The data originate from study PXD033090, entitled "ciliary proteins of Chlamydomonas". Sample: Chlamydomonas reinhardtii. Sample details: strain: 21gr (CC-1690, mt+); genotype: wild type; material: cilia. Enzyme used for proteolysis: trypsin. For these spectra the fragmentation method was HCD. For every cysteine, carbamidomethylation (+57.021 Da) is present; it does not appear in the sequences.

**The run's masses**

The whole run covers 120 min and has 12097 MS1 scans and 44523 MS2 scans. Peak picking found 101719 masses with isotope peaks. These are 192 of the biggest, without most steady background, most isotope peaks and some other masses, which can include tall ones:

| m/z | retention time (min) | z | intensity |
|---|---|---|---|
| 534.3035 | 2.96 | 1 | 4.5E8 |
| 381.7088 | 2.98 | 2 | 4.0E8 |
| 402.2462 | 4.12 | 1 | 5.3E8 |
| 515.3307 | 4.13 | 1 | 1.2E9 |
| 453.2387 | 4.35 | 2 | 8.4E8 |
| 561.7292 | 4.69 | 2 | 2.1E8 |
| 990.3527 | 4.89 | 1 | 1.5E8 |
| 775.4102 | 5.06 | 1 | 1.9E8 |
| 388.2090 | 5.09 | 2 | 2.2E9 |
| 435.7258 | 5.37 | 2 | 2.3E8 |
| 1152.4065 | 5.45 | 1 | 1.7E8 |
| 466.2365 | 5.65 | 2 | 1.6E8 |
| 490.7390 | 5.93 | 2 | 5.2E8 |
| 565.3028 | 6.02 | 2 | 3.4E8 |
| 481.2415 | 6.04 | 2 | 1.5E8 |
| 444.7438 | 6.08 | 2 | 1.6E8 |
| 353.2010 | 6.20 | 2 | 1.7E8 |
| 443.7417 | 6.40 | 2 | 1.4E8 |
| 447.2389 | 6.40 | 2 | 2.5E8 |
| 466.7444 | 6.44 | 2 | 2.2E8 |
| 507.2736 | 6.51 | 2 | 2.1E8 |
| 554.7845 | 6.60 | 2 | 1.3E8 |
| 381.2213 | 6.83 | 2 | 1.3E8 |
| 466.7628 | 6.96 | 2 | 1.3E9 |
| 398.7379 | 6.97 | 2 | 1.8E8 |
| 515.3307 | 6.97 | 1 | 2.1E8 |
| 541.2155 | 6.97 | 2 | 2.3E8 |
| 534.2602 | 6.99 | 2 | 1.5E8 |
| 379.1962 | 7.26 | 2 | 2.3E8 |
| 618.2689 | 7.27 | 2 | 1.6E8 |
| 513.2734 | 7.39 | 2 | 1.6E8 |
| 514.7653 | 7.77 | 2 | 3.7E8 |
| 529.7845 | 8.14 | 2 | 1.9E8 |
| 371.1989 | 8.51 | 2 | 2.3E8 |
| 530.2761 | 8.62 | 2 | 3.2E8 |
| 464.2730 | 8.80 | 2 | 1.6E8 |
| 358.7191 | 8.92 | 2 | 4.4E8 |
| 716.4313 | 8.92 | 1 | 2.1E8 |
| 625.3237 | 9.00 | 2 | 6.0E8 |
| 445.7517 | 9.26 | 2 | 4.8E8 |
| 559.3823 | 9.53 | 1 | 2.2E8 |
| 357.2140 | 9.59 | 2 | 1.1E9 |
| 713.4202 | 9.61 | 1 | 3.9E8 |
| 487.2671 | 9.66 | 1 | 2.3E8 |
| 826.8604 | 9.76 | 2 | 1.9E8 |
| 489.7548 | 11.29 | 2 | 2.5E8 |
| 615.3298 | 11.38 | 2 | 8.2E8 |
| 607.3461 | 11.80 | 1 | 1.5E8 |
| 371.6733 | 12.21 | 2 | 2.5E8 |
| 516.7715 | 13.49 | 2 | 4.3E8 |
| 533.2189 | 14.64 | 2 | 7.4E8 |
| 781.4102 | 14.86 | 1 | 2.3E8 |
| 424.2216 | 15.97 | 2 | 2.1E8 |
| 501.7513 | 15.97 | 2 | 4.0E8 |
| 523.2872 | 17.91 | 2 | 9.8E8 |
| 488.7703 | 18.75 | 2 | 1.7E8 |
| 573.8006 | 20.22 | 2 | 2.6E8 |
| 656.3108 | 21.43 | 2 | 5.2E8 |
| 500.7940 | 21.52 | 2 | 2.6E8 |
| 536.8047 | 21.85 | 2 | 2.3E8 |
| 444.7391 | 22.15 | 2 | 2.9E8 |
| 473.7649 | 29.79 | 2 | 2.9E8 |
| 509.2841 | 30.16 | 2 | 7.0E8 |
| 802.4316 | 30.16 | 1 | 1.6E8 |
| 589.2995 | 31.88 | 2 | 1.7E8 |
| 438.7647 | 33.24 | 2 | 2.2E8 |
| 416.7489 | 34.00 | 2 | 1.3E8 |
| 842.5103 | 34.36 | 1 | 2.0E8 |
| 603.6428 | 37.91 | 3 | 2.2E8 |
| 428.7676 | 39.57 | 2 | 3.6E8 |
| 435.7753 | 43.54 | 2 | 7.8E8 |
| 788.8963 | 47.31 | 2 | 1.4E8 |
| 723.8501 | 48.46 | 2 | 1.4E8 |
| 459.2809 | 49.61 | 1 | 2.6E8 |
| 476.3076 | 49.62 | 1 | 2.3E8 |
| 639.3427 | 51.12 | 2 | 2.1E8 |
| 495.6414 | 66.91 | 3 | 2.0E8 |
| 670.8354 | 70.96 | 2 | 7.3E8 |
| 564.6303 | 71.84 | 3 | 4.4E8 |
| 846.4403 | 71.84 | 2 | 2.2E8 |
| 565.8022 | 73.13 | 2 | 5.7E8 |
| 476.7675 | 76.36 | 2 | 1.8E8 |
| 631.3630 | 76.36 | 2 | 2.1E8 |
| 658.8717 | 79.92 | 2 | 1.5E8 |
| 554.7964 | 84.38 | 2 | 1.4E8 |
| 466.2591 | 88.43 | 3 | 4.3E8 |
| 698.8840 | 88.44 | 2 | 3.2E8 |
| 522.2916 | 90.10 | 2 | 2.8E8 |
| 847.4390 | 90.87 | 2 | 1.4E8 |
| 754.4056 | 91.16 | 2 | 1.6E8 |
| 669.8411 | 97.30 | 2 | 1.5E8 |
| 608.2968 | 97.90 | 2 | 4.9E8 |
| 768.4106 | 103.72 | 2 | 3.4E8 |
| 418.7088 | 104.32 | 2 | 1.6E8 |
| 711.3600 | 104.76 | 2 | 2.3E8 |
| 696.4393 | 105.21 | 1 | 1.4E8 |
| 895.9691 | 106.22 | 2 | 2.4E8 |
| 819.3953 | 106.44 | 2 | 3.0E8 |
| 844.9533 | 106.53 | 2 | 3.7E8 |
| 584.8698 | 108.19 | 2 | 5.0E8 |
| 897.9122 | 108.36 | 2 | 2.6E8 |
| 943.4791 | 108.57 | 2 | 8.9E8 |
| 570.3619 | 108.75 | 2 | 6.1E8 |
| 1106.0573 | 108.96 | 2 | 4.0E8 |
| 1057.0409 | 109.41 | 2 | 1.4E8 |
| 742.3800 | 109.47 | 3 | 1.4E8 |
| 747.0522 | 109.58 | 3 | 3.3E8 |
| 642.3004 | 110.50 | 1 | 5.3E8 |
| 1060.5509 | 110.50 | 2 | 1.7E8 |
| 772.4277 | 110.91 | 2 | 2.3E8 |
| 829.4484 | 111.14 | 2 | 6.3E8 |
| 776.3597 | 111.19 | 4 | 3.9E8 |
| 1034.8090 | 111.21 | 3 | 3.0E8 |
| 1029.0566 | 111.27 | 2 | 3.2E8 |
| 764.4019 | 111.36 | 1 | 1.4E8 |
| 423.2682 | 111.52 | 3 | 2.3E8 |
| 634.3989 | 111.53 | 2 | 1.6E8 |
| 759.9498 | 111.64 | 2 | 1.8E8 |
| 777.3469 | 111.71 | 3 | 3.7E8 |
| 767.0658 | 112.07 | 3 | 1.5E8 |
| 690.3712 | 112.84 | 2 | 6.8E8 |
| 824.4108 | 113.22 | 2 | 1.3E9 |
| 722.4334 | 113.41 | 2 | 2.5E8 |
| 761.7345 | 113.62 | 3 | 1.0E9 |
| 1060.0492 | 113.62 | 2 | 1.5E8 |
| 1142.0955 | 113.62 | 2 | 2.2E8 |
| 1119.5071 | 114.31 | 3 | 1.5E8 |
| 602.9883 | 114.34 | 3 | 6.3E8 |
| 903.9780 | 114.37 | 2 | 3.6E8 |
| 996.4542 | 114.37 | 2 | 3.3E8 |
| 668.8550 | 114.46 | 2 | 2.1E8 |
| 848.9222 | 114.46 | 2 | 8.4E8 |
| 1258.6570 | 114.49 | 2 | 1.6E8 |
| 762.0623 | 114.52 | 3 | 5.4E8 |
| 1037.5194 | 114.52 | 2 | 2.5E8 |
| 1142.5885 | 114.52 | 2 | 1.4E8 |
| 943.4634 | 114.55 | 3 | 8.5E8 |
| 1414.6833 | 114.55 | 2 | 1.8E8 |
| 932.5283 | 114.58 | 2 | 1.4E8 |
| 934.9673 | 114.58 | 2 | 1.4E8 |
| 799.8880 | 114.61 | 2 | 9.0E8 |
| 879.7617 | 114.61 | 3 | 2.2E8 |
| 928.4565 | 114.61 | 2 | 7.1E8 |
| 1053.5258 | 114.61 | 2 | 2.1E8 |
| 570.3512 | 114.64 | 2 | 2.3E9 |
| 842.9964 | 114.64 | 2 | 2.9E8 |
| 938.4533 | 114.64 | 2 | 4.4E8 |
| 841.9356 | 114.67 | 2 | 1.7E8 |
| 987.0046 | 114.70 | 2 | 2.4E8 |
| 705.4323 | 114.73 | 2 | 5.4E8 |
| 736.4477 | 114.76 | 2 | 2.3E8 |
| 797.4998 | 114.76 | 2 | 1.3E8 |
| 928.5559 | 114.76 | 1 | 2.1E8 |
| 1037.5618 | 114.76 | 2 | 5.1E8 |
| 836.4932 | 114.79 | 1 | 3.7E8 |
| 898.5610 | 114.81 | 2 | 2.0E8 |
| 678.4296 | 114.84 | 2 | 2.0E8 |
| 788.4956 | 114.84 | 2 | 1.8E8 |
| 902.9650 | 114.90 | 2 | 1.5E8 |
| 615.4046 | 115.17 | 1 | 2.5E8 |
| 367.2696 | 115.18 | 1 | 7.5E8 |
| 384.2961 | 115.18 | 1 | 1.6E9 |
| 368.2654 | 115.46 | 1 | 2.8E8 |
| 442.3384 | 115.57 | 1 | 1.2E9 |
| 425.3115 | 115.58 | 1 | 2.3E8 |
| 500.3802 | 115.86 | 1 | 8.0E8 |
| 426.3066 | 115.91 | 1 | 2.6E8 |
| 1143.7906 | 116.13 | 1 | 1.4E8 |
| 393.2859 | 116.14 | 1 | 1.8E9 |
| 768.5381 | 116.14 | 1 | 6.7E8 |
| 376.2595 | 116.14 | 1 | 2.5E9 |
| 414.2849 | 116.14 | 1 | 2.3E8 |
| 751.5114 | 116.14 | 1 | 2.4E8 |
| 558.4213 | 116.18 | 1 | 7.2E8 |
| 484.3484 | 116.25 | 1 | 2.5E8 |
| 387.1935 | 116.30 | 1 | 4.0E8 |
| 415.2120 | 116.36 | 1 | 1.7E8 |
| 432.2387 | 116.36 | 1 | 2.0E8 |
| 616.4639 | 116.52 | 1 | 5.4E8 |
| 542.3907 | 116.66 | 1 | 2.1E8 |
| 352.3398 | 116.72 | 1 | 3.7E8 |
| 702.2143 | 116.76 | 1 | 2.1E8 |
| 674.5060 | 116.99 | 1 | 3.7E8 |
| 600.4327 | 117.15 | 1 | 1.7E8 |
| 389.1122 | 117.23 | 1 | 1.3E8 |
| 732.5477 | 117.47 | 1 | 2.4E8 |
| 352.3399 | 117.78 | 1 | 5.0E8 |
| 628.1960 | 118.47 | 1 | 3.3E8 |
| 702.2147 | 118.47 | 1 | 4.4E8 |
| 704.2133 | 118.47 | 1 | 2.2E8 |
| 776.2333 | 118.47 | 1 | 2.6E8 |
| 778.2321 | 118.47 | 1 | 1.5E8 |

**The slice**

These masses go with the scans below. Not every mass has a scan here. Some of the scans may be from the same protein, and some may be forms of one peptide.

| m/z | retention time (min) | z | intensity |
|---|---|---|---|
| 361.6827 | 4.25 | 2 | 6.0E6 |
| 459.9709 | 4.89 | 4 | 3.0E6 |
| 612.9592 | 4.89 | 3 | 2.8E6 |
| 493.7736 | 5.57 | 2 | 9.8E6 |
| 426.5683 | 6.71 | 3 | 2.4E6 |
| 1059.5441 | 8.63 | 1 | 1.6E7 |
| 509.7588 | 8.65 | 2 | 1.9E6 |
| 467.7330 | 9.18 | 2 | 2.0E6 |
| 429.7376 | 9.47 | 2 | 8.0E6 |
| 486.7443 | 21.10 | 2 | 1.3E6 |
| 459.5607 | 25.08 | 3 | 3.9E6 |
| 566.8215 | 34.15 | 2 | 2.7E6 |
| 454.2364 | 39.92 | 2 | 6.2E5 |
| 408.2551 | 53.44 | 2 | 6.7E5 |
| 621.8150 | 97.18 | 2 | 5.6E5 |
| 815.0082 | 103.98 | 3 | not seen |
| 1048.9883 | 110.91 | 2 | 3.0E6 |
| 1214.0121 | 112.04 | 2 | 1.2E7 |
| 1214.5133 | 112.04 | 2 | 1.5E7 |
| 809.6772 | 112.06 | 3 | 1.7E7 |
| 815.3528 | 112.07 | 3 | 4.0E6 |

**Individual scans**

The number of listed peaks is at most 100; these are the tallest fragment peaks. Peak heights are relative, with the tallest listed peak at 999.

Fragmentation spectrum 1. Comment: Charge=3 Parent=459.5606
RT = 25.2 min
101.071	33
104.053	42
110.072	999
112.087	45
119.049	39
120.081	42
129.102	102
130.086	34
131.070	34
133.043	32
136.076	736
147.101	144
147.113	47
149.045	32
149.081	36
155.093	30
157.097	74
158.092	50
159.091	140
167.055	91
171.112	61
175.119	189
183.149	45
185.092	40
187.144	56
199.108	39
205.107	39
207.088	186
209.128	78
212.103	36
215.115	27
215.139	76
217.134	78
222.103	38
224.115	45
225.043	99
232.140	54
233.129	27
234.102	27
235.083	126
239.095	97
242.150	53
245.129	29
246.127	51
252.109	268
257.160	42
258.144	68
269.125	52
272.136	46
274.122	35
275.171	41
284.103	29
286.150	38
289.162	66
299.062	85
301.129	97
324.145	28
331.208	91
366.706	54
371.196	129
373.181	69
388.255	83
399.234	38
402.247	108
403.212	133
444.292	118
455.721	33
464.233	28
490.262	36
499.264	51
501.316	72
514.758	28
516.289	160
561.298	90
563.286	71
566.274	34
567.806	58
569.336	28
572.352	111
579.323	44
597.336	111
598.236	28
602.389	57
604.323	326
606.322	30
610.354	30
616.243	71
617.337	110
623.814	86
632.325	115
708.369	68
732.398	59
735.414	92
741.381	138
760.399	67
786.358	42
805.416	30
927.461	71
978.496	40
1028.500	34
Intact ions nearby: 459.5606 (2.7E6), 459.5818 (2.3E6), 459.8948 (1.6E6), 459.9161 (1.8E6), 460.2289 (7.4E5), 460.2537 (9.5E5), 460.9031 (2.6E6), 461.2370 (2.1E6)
ID: HNPTWHCIVGR, 0.99
From: Dynein 8 kDa light chain, flagellar outer arm (Q39580)
Assignments: imm H (110.07), imm R-NH3 (112.09), imm C(cam) (133.04), y1-NH3 (158.09), imm W (159.09), y1 (175.12), y2-NH3 (215.12), a2 (224.12), y2 (232.14), b2-NH3 (235.08), b2 (252.11), y3 (331.21), y6++ (371.20), y4 (444.29), y7-NH3++ (455.72), y7++ (464.23), y8++ (514.76), y9++ (563.29), y5 (604.32), y6 (741.38), y7 (927.46), y8 (1028.50)

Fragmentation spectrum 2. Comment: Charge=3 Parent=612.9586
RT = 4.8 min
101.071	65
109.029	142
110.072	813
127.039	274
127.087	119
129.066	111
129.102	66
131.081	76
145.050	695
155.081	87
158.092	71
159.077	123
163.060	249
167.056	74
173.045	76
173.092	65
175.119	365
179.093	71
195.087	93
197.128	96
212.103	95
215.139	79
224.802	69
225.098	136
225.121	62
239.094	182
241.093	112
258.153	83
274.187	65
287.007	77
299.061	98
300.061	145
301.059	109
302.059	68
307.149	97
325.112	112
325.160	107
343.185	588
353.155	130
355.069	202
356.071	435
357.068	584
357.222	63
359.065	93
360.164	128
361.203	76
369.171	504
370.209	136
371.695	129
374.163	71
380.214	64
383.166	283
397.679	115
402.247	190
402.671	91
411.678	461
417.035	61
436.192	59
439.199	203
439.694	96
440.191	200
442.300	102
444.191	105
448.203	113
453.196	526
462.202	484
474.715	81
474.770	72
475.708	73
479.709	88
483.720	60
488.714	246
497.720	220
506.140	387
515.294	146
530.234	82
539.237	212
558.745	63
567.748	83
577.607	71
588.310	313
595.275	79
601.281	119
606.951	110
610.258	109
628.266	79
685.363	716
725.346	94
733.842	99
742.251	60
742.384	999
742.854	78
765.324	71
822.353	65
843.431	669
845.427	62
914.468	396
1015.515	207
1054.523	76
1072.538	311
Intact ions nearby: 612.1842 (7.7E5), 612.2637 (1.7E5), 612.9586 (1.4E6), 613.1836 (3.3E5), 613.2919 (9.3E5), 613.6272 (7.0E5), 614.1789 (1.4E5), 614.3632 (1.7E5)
ID: AGSHTSSHGTATGPGEQVR, 0.99
From: Uncharacterized protein (CHLRE_16g674600v5, A0A2K3CVH4)
Assignments: a2 (101.07), imm H (110.07), internal GP-CO (127.09), b2 (129.07), internal GT-CO (131.08), internal GP (155.08), y1-NH3 (158.09), internal GT (159.08), internal TA (173.09), y1 (175.12), internal HG (195.09), internal GPG (212.10), internal SH (225.10), y2 (274.19), a4 (325.16), y6++ (343.19), b4 (353.16), y7++ (371.70), b8-H2O++ (374.16), b8++ (383.17), y3 (402.25), b9-H2O++ (402.67), b9++ (411.68), b5-H2O (436.19), b10-H2O++ (453.20), b10++ (462.20), b11-H2O++ (488.71), b11++ (497.72), b12-H2O++ (539.24), b13-H2O++ (567.75), y5 (588.31), prec-H2O+++ (606.95), b7-H2O (610.26), b7 (628.27), y6 (685.36), y7 (742.38), y15++ (742.85), b8 (765.32), b9 (822.35), y8 (843.43), y9 (914.47), y10 (1015.52), y11-H2O (1054.52), y11 (1072.54)

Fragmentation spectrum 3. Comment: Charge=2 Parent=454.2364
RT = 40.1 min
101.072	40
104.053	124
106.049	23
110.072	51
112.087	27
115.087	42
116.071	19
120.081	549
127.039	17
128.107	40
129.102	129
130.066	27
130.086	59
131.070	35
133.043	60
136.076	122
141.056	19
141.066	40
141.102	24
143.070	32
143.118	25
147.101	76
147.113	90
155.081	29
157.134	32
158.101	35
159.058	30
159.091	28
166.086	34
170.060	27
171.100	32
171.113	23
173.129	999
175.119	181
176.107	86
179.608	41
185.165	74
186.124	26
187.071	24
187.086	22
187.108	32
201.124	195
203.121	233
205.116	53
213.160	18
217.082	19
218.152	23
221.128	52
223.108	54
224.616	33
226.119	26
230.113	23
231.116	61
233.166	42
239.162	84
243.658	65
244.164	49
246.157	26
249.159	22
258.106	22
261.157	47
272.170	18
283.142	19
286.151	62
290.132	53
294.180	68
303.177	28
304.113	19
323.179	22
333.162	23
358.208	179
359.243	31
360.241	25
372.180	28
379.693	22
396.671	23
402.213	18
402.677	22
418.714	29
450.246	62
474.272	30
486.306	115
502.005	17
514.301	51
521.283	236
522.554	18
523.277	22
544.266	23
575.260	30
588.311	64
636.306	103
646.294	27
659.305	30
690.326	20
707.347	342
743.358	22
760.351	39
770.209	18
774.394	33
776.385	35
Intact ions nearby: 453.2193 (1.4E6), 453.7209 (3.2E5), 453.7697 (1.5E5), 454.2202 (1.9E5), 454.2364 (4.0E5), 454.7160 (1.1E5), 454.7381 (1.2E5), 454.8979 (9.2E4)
ID: SLADAFQR, 0.99
From: Protein kinase domain-containing protein (CHLRE_03g168150v5, A0A2K3DWW9)
Assignments: imm Q (101.07), imm R-NH3 (112.09), imm F (120.08), a2 (173.13), y1 (175.12), internal AD (187.07), b2 (201.12), a3 (244.16), internal ADA (258.11), y2-NH3 (286.15), y2 (303.18), y3 (450.25), y4 (521.28), y5 (636.31), y6-NH3 (690.33), y6 (707.35)

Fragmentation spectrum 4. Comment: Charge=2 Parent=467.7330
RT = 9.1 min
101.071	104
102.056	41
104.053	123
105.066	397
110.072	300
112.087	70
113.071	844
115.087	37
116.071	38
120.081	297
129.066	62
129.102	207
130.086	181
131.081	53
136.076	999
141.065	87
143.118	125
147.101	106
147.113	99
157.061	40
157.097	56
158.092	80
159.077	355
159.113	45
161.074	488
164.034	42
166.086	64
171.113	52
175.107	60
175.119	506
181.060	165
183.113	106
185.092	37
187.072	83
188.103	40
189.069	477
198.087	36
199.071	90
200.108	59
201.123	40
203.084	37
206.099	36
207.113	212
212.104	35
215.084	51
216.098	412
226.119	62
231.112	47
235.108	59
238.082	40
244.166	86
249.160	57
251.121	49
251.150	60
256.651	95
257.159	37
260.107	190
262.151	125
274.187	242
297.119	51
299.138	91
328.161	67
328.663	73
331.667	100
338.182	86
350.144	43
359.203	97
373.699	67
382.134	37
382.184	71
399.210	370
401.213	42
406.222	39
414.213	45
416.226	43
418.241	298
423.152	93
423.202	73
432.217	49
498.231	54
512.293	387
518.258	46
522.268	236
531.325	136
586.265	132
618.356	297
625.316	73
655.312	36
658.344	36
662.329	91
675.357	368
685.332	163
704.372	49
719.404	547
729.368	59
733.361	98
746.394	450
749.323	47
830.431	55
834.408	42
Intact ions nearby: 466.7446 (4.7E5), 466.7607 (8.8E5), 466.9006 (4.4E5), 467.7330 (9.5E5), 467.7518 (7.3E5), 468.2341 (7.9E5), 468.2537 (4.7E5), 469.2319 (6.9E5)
ID: GMAYLHSR, 0.99
From: Protein kinase domain-containing protein (CHLRE_03g168150v5, A0A2K3DWW9)
Assignments: imm M (104.05), imm H (110.07), imm R-NH3 (112.09), imm Y (136.08), y1-NH3 (158.09), a2 (161.07), y1 (175.12), b2 (189.07), y4++ (256.65), b3 (260.11), y2 (262.15), y5++ (338.18), y6++ (373.70), y3-NH3 (382.18), y3 (399.21), internal YLH (414.21), y4 (512.29), y5 (675.36), y6-NH3 (729.37), y6 (746.39)

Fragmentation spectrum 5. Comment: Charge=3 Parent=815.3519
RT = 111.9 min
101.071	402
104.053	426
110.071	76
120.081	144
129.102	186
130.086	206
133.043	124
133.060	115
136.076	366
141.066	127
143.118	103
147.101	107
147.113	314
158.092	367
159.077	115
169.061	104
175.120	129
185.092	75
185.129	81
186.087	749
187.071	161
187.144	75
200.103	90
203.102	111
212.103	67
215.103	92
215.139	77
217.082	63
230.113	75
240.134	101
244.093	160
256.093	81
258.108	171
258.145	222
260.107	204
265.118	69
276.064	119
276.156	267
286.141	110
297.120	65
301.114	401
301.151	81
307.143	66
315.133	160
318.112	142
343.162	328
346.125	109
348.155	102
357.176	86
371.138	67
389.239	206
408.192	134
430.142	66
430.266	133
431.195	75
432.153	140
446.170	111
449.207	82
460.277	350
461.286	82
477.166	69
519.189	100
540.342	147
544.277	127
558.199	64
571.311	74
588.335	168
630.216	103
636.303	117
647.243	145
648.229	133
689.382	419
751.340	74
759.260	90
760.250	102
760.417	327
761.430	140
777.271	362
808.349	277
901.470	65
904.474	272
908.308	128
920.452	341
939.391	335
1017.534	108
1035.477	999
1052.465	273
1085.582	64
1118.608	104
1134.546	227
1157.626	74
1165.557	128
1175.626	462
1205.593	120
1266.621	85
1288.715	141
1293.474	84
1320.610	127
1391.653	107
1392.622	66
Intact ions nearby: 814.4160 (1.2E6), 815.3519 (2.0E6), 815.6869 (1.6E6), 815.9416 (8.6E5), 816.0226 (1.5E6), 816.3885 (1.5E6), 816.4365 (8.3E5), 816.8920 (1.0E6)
ID: NADMSEEM[Oxidation]QADAVDCATQALEK at M+1, 0.90
From: Dynein 8 kDa light chain, flagellar outer arm (Q39580)
Assignments: imm Q (101.07), imm M (104.05), y1-H2O (129.10), y1-NH3 (130.09), imm C(cam) (133.04), y1 (147.11), a2 (158.09), internal AD-CO (159.08), b2-NH3 (169.06), internal AL (185.13), b2 (186.09), internal AD (187.07), internal QA (200.10), internal TQ-H2O (212.10), internal VD (215.10), internal SE (217.08), internal TQ (230.11), internal ADA (258.11), y2-H2O (258.15), internal DC (276.06), y2 (276.16), internal DAV (286.14), b3 (301.11), internal ATQ (301.15), internal ADM (318.11), internal SEE (346.13), internal ADAV (357.18), y3 (389.24), b4 (432.15), internal AVDC (446.17), y4 (460.28), internal MSEE (477.17), b5 (519.19), y5-NH3 (571.31), y5 (588.34), b6-H2O (630.22), b6 (648.23), y6 (689.38), b7-H2O (759.26), b7-NH3 (760.25), y7 (760.42), b7 (777.27), y8 (920.45), y9 (1035.48), y10 (1134.55), y11 (1205.59), y12 (1320.61), y13 (1391.65)

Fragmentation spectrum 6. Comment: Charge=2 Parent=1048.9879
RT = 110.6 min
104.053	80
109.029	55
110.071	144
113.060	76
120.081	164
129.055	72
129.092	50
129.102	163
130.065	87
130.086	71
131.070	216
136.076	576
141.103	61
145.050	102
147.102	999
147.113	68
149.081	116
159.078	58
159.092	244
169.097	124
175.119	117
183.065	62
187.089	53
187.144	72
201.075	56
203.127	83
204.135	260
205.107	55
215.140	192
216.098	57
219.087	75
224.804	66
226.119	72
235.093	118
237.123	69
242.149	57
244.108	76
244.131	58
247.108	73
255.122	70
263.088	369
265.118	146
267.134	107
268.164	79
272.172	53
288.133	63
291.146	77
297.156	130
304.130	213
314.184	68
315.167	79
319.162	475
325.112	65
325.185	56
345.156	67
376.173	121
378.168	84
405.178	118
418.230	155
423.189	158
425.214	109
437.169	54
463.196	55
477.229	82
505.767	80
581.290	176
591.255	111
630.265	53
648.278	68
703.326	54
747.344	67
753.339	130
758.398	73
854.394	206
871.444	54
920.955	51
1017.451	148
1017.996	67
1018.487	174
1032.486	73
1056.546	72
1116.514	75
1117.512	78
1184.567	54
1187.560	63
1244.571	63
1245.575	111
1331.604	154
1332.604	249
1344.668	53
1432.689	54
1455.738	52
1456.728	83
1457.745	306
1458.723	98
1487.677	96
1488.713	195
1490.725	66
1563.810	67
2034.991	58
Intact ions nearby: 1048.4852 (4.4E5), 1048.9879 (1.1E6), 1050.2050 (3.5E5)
ID: no confident match

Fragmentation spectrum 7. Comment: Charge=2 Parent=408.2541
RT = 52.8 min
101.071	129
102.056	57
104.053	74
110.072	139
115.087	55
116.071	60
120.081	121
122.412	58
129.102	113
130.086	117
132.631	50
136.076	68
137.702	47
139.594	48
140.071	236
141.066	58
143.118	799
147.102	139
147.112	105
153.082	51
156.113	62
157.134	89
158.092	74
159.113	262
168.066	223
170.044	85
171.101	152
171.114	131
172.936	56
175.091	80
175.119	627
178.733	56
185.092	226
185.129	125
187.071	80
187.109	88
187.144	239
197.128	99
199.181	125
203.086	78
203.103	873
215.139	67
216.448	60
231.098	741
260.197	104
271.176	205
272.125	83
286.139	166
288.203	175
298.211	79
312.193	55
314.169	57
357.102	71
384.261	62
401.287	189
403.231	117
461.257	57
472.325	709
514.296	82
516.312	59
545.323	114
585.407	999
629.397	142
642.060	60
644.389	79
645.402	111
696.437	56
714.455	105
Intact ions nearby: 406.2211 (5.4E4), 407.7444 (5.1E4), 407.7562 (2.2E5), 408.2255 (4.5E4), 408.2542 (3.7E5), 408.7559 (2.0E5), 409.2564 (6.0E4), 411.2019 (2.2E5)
ID: TEIAILR, 0.99
From: Protein kinase domain-containing protein (CHLRE_03g168150v5, A0A2K3DWW9)
Assignments: imm E (102.06), internal IA-CO (157.13), y1-NH3 (158.09), y1 (175.12), internal IA (185.13), a2 (203.10), b2 (231.10), y2-NH3 (271.18), y2 (288.20), internal IAI (298.21), internal EIA (314.17), y3-NH3 (384.26), y3 (401.29), y4 (472.33), y5 (585.41), y6-H2O (696.44), y6 (714.46)

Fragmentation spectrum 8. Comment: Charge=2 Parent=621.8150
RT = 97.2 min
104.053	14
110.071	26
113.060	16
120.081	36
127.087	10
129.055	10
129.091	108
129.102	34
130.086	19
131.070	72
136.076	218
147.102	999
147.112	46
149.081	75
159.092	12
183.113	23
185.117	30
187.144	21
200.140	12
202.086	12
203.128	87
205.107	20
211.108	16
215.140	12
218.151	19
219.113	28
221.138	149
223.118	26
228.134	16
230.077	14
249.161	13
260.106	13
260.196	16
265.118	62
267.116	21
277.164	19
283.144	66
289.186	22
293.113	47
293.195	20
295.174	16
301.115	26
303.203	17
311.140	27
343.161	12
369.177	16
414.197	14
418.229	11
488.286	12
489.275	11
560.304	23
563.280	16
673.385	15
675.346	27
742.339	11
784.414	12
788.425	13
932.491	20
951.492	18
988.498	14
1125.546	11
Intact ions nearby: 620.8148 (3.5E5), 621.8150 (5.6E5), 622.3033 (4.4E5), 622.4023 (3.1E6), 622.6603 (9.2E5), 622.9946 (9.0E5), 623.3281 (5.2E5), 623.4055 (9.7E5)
ID: YFMQIGQDIK, 0.99
From: Uncharacterized protein (CHLRE_16g674600v5, A0A2K3CVH4)
Assignments: imm M (104.05), imm F (120.08), y1-H2O (129.10), y1-NH3 (130.09), imm Y (136.08), y1 (147.11), y2 (260.20), a2 (283.14), b2 (311.14), y5 (560.30), y6 (673.39), y7-NH3 (784.41), y8 (932.49)

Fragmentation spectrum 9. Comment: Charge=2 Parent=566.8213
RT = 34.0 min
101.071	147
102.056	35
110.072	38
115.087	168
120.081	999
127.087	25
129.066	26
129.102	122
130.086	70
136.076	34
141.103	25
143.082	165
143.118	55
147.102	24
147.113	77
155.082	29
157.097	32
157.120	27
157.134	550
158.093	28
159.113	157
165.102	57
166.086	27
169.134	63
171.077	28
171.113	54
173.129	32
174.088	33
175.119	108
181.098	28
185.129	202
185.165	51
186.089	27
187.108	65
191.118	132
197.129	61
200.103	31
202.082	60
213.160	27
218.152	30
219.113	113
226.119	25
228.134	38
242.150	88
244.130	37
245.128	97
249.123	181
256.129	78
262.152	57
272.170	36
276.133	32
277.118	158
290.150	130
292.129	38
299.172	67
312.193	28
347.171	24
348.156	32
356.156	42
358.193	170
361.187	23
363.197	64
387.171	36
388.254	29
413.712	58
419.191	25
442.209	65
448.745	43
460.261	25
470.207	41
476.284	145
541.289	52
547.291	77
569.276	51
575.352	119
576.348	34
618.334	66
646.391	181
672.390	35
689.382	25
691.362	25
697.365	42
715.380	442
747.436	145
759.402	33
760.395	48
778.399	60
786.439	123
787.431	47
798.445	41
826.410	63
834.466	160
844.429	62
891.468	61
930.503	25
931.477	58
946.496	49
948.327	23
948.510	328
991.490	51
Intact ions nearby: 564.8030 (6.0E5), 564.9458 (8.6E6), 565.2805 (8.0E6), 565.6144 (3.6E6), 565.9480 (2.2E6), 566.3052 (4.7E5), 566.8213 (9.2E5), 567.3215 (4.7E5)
ID: AINSTAVLTSR, 0.99
From: Uncharacterized protein (CHLRE_16g674600v5, A0A2K3CVH4)
Assignments: a2 (157.13), y1-NH3 (158.09), y1 (175.12), b2 (185.13), y2-NH3 (245.13), y2 (262.15), b3 (299.17), y3 (363.20), y4 (476.28), y5 (575.35), y6 (646.39), y7 (747.44), y8 (834.47), y9-H2O (930.50), y9-NH3 (931.48), y9 (948.51)

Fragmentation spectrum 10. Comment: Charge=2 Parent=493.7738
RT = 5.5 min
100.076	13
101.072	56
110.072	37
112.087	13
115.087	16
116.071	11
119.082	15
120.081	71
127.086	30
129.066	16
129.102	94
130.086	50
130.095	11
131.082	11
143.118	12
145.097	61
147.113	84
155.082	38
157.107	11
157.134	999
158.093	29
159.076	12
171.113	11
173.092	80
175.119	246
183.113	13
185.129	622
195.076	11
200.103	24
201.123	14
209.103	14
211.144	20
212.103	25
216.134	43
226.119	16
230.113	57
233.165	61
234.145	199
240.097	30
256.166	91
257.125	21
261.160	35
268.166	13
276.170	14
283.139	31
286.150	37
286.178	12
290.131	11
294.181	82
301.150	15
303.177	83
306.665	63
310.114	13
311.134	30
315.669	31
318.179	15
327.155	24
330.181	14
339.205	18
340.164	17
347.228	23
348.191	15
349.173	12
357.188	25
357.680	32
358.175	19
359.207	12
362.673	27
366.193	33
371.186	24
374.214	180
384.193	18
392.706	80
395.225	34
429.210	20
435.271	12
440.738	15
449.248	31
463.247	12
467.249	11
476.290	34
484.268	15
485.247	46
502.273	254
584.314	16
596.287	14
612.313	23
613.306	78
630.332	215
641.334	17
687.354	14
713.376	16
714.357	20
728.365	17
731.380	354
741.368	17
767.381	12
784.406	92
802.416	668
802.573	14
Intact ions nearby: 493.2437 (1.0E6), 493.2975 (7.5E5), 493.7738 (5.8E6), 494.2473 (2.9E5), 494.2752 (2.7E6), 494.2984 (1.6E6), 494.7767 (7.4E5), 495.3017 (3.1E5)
ID: ALATQQAQR, 0.99
From: Uncharacterized protein (CHLRE_16g674600v5, A0A2K3CVH4)
Assignments: imm Q (101.07), imm R-NH3 (112.09), internal AT-CO (145.10), internal AT-H2O (155.08), y1-H2O (157.11), a2 (157.13), y1-NH3 (158.09), internal AT (173.09), y1 (175.12), b2 (185.13), internal QA (200.10), internal TQ-H2O (212.10), internal TQ (230.11), b3 (256.17), internal QQ (257.13), internal LAT-H2O (268.17), internal ATQ-H2O (283.14), y2-NH3 (286.15), internal LAT (286.18), internal ATQ (301.15), y2 (303.18), y5++ (315.67), b4-H2O (339.21), y3-NH3 (357.19), y6-NH3++ (357.68), y6++ (366.19), y3 (374.21), y7-H2O++ (392.71), internal ATQQ (429.21), y8-H2O++ (449.25), y4-NH3 (485.25), y4 (502.27), y5-NH3 (613.31), y5 (630.33), y6-H2O (713.38), y6-NH3 (714.36), y6 (731.38), y7-H2O (784.41), y7 (802.42)

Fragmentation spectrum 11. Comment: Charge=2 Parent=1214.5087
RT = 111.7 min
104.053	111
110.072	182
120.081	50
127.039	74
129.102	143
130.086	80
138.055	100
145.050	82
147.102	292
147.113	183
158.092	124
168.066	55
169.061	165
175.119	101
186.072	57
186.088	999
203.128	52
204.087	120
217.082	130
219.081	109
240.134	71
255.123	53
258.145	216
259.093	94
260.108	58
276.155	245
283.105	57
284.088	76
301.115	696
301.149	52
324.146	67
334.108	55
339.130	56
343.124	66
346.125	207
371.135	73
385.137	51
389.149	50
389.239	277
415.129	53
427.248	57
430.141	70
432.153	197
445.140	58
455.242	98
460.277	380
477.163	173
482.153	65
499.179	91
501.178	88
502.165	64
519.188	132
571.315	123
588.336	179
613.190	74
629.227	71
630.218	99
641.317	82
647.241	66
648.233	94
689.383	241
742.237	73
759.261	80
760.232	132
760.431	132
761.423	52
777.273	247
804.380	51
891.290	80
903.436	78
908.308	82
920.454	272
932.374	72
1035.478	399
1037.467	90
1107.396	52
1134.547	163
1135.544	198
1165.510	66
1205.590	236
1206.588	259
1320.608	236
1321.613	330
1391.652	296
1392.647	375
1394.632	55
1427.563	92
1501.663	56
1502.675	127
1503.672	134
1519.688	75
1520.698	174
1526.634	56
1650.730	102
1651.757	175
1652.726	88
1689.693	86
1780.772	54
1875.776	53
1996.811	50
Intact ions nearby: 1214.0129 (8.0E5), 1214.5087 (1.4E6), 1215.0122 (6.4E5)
ID: NADMSEEMQADAVDCATQALEK at M+1, 0.60; NADMSEEMQ[Deamidated]ADAVDCATQALEK, 0.25
The 1 Da shift has two readings: isotope or deamidation.
From: Dynein 8 kDa light chain, flagellar outer arm (Q39580)
Assignments for the leading candidate: imm M (104.05), y1-H2O (129.10), y1-NH3 (130.09), y1 (147.11), a2 (158.09), b2-NH3 (169.06), b2 (186.09), internal SE (217.08), internal MS (219.08), y2-H2O (258.15), internal EE (259.09), internal MQ (260.11), y2 (276.16), b3-H2O (283.11), b3-NH3 (284.09), b3 (301.12), internal ATQ (301.15), internal DMS (334.11), internal SEE (346.13), internal EMQ (389.15), y3 (389.24), b4-NH3 (415.13), b4 (432.15), y4 (460.28), internal MSEE (477.16), b5-H2O (501.18), b5-NH3 (502.17), b5 (519.19), y5-NH3 (571.32), y5 (588.34), b6-H2O (630.22), b6 (648.23), y6 (689.38), b7-H2O (759.26), b7 (777.27), b8-NH3 (891.29), b8 (908.31), y8 (920.45), y9 (1035.48), y10 (1134.55), y10 13C (1135.54), y11 (1205.59), y11 13C (1206.59), y12 (1320.61), y12 13C (1321.61), y13 (1391.65), y13 13C (1392.65), y14-NH3 (1502.68), y14-NH3 13C (1503.67)

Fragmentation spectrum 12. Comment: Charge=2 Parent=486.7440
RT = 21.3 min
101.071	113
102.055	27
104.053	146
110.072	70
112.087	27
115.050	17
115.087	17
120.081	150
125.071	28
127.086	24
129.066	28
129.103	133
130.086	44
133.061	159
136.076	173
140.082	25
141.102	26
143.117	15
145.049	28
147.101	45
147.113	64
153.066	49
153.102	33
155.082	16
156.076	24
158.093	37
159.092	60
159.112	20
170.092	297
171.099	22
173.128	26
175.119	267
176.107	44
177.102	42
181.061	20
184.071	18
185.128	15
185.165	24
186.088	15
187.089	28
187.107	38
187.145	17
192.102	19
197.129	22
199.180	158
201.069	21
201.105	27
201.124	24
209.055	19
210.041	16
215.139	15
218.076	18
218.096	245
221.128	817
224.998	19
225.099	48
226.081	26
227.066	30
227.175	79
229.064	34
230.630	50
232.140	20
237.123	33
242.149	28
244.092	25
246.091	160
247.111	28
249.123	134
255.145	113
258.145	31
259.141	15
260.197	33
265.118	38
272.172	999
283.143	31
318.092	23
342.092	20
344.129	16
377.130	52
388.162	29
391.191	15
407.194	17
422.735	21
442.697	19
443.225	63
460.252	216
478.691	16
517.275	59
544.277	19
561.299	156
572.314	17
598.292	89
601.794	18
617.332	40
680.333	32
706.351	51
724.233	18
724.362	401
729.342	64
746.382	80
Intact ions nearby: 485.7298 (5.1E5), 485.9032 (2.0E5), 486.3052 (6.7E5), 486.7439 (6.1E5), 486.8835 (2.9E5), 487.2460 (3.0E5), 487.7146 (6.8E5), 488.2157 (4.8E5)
ID: TFYTPSTR, 0.99
From: Protein kinase domain-containing protein (CHLRE_03g168150v5, A0A2K3DWW9)
Assignments: imm R-NH3 (112.09), imm F (120.08), imm Y (136.08), y1-NH3 (158.09), y1 (175.12), a2 (221.13), y4++ (230.63), b2 (249.12), y2-NH3 (259.14), y4-NH3 (443.23), y4 (460.25), y5-NH3 (544.28), y5 (561.30), y6-H2O (706.35), y6 (724.36)

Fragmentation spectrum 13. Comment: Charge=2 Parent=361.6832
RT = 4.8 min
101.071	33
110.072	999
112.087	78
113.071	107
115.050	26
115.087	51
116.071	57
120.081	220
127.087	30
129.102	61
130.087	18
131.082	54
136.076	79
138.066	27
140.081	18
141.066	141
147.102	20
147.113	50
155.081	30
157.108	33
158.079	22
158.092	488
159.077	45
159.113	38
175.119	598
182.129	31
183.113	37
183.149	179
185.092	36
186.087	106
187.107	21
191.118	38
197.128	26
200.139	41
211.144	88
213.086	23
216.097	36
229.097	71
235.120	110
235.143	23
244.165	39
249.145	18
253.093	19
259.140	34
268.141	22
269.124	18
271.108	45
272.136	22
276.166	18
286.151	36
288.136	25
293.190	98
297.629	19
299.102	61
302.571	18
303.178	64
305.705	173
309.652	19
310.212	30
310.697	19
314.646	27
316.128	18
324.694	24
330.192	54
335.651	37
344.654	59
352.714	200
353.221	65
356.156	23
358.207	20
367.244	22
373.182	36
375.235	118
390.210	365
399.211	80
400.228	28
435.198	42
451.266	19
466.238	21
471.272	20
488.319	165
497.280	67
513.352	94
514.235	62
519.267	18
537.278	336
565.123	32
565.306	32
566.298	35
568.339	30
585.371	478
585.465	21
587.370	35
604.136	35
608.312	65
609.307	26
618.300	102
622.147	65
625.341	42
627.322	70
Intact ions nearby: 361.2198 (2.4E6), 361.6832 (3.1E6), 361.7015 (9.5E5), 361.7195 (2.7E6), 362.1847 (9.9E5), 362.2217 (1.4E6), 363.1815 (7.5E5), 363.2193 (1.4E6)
ID: GGAAYAGR, 0.60
From: Sugar fermentation stimulation protein C-terminal domain-containing protein (CHLRE_16g682013v5, A0A2K3CU31), if the peptide is right
Assignments: imm R-NH3 (112.09), b2 (115.05), imm Y (136.08), y1-H2O (157.11), a3 (158.09), y1 (175.12), b3 (186.09), y3-NH3 (286.15), y3 (303.18), y4 (466.24), y5 (537.28), y6 (608.31)

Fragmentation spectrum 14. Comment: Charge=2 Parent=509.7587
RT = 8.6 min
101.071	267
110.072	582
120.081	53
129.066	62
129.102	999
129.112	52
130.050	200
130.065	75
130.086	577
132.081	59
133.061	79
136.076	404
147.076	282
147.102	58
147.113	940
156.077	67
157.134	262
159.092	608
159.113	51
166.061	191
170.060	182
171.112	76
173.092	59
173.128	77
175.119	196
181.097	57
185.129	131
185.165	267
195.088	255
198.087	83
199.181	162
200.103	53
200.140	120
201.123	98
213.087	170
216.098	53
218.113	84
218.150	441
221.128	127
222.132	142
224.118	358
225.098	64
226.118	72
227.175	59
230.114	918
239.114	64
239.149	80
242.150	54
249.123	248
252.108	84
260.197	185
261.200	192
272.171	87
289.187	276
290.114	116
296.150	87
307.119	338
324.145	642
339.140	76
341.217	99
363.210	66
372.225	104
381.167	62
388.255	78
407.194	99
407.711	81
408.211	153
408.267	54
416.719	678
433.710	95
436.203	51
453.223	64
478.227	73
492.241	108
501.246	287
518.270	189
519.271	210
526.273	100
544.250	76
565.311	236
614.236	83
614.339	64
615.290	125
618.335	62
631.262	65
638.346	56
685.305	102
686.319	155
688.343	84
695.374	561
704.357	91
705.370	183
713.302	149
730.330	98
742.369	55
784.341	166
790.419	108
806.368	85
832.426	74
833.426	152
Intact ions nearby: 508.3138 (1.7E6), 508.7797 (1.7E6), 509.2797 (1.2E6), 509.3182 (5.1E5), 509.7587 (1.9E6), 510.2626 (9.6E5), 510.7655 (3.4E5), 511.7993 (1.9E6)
ID: WHGSYVAAK, 0.99
From: Protein kinase domain-containing protein (CHLRE_03g168150v5, A0A2K3DWW9)
Assignments: imm H (110.07), y1-H2O (129.10), y1-NH3 (130.09), imm Y (136.08), y1 (147.11), imm W (159.09), y2-H2O (200.14), y2-NH3 (201.12), y2 (218.15), internal VAA (242.15), y3 (289.19), a2 (296.15), b2 (324.15), b3 (381.17), y4 (388.26), internal GSYV (407.19), y8-H2O++ (407.71), y8++ (416.72), prec-NH3++ (501.25), b5 (631.26), y6 (638.35), y7 (695.37), b6 (730.33), y8 (832.43)

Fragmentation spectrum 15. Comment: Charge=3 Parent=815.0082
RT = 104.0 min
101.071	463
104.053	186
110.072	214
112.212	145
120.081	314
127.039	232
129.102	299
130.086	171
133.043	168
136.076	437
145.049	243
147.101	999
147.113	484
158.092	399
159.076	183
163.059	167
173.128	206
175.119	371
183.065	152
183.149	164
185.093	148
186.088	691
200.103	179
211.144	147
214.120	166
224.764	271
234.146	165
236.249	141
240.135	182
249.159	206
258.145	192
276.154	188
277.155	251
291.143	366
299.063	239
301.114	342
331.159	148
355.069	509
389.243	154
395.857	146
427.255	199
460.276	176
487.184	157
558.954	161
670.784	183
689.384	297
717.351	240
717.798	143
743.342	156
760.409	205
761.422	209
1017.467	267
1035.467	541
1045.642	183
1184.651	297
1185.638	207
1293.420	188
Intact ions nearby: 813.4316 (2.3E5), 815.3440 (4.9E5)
ID: NADMSEEM[Oxidation]QADAVDCATQALEK, 0.55; NADM[Oxidation]SEEMQADAVDCATQALEK, 0.35
The peaks do not settle the modification site.
From: Dynein 8 kDa light chain, flagellar outer arm (Q39580)
Assignments for the leading candidate: imm Q (101.07), imm M (104.05), y1-H2O (129.10), y1-NH3 (130.09), imm C(cam) (133.04), y1 (147.11), a2 (158.09), b2 (186.09), y2-H2O (258.15), y2 (276.15), b3 (301.11), y3 (389.24), y4 (460.28), y6 (689.38), y7 (760.41), y9-H2O (1017.47), y9 (1035.47)

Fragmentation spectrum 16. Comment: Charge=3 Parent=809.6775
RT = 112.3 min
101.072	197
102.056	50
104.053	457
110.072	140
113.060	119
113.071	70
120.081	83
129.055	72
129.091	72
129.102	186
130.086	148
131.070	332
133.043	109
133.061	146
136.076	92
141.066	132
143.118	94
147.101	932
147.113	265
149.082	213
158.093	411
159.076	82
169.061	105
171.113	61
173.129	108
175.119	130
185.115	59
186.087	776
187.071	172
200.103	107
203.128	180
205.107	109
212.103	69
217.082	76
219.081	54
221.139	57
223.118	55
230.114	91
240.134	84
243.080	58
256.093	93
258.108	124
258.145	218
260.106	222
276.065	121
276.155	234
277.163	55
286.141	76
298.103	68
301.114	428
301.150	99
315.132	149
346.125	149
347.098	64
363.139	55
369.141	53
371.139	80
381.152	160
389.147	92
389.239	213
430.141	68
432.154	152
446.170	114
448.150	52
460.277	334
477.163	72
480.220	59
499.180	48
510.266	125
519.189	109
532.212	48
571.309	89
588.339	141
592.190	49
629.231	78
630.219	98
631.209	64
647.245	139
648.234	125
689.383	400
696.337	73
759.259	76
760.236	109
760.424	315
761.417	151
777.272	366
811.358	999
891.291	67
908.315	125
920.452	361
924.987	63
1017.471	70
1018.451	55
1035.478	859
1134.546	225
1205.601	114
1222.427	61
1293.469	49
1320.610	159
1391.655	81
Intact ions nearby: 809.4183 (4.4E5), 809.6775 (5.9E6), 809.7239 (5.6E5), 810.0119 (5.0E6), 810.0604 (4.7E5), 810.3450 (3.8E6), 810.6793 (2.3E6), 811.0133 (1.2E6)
ID: NADMSEEMQADAVDCATQALEK, 0.99
From: Dynein 8 kDa light chain, flagellar outer arm (Q39580)
Assignments: imm Q (101.07), imm E (102.06), imm M (104.05), y1-H2O (129.10), y1-NH3 (130.09), imm C(cam) (133.04), internal AV-CO (143.12), y1 (147.11), a2 (158.09), internal AD-CO (159.08), b2-NH3 (169.06), internal AV (171.11), b2 (186.09), internal AD (187.07), internal QA (200.10), internal TQ-H2O (212.10), internal SE (217.08), internal MS (219.08), internal TQ (230.11), internal ADA (258.11), y2-H2O (258.15), internal MQ (260.11), internal DC (276.07), y2 (276.16), internal DAV (286.14), b3 (301.11), internal ATQ (301.15), internal QAD (315.13), internal SEE (346.13), internal EMQ-H2O (371.14), internal EMQ (389.15), y3 (389.24), b4 (432.15), internal MQAD (446.17), internal DCAT (448.15), y4 (460.28), internal MSEE (477.16), b5 (519.19), y5-NH3 (571.31), y5 (588.34), b6-H2O (630.22), b6-NH3 (631.21), b6 (648.23), y6 (689.38), b7-H2O (759.26), y7 (760.42), b7 (777.27), b8-NH3 (891.29), b8 (908.32), y8 (920.45), y9-H2O (1017.47), y9-NH3 (1018.45), y9 (1035.48), y10 (1134.55), b11 (1222.43), b12 (1293.47), y12 (1320.61), y13 (1391.66)

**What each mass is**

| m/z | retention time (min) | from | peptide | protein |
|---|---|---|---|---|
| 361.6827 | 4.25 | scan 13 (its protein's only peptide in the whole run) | GGAAYAGR (uncertain) | Sugar fermentation stimulation protein C-terminal domain-containing protein (A0A2K3CU31), if the peptide is right (rests on one peptide) |
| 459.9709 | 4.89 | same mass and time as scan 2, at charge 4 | AGSHTSSHGTATGPGEQVR | Uncharacterized protein (A0A2K3CVH4) |
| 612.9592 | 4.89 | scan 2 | AGSHTSSHGTATGPGEQVR | Uncharacterized protein (A0A2K3CVH4) |
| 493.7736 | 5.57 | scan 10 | ALATQQAQR | Uncharacterized protein (A0A2K3CVH4) |
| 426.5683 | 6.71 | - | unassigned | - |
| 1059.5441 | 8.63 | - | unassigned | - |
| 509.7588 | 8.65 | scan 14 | WHGSYVAAK | Protein kinase domain-containing protein (A0A2K3DWW9) |
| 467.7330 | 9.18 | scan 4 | GMAYLHSR | Protein kinase domain-containing protein (A0A2K3DWW9) |
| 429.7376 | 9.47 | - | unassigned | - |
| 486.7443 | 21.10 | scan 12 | TFYTPSTR | Protein kinase domain-containing protein (A0A2K3DWW9) |
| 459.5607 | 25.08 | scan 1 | HNPTWHCIVGR | Dynein 8 kDa light chain, flagellar outer arm (Q39580) |
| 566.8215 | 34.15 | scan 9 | AINSTAVLTSR | Uncharacterized protein (A0A2K3CVH4) |
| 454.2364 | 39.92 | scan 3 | SLADAFQR | Protein kinase domain-containing protein (A0A2K3DWW9) |
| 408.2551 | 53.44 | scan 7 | TEIAILR | Protein kinase domain-containing protein (A0A2K3DWW9) |
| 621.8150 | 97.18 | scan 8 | YFMQIGQDIK | Uncharacterized protein (A0A2K3CVH4) |
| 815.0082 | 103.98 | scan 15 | NADMSEEM[Oxidation]QADAVDCATQALEK (site uncertain) | Dynein 8 kDa light chain, flagellar outer arm (Q39580) |
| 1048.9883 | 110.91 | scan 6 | unassigned | - |
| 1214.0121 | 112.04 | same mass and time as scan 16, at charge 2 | NADMSEEMQADAVDCATQALEK | Dynein 8 kDa light chain, flagellar outer arm (Q39580) |
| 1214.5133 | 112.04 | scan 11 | NADMSEEMQADAVDCATQALEK at M+1 (uncertain) | Dynein 8 kDa light chain, flagellar outer arm (Q39580) |
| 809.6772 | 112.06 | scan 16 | NADMSEEMQADAVDCATQALEK | Dynein 8 kDa light chain, flagellar outer arm (Q39580) |
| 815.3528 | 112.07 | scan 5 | NADMSEEM[Oxidation]QADAVDCATQALEK at M+1 | Dynein 8 kDa light chain, flagellar outer arm (Q39580) |

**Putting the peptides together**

- Scans 1, 5, 11, 15 and 16: 2 peptides of Dynein 8 kDa light chain, flagellar outer arm (Q39580). These scans cover residues 12-33 and 52-62 of its 91 residues.
- Scans 2, 8, 9 and 10: 4 peptides of Uncharacterized protein (CHLRE_16g674600v5, A0A2K3CVH4). These scans cover residues 48-57, 250-258 and 455-484 of its 652 residues.
- Scans 3, 4, 7, 12 and 14: 5 peptides of Protein kinase domain-containing protein (CHLRE_03g168150v5, A0A2K3DWW9). These scans cover residues 182-190, 205-211, 241-256 and 268-275 of its 466 residues.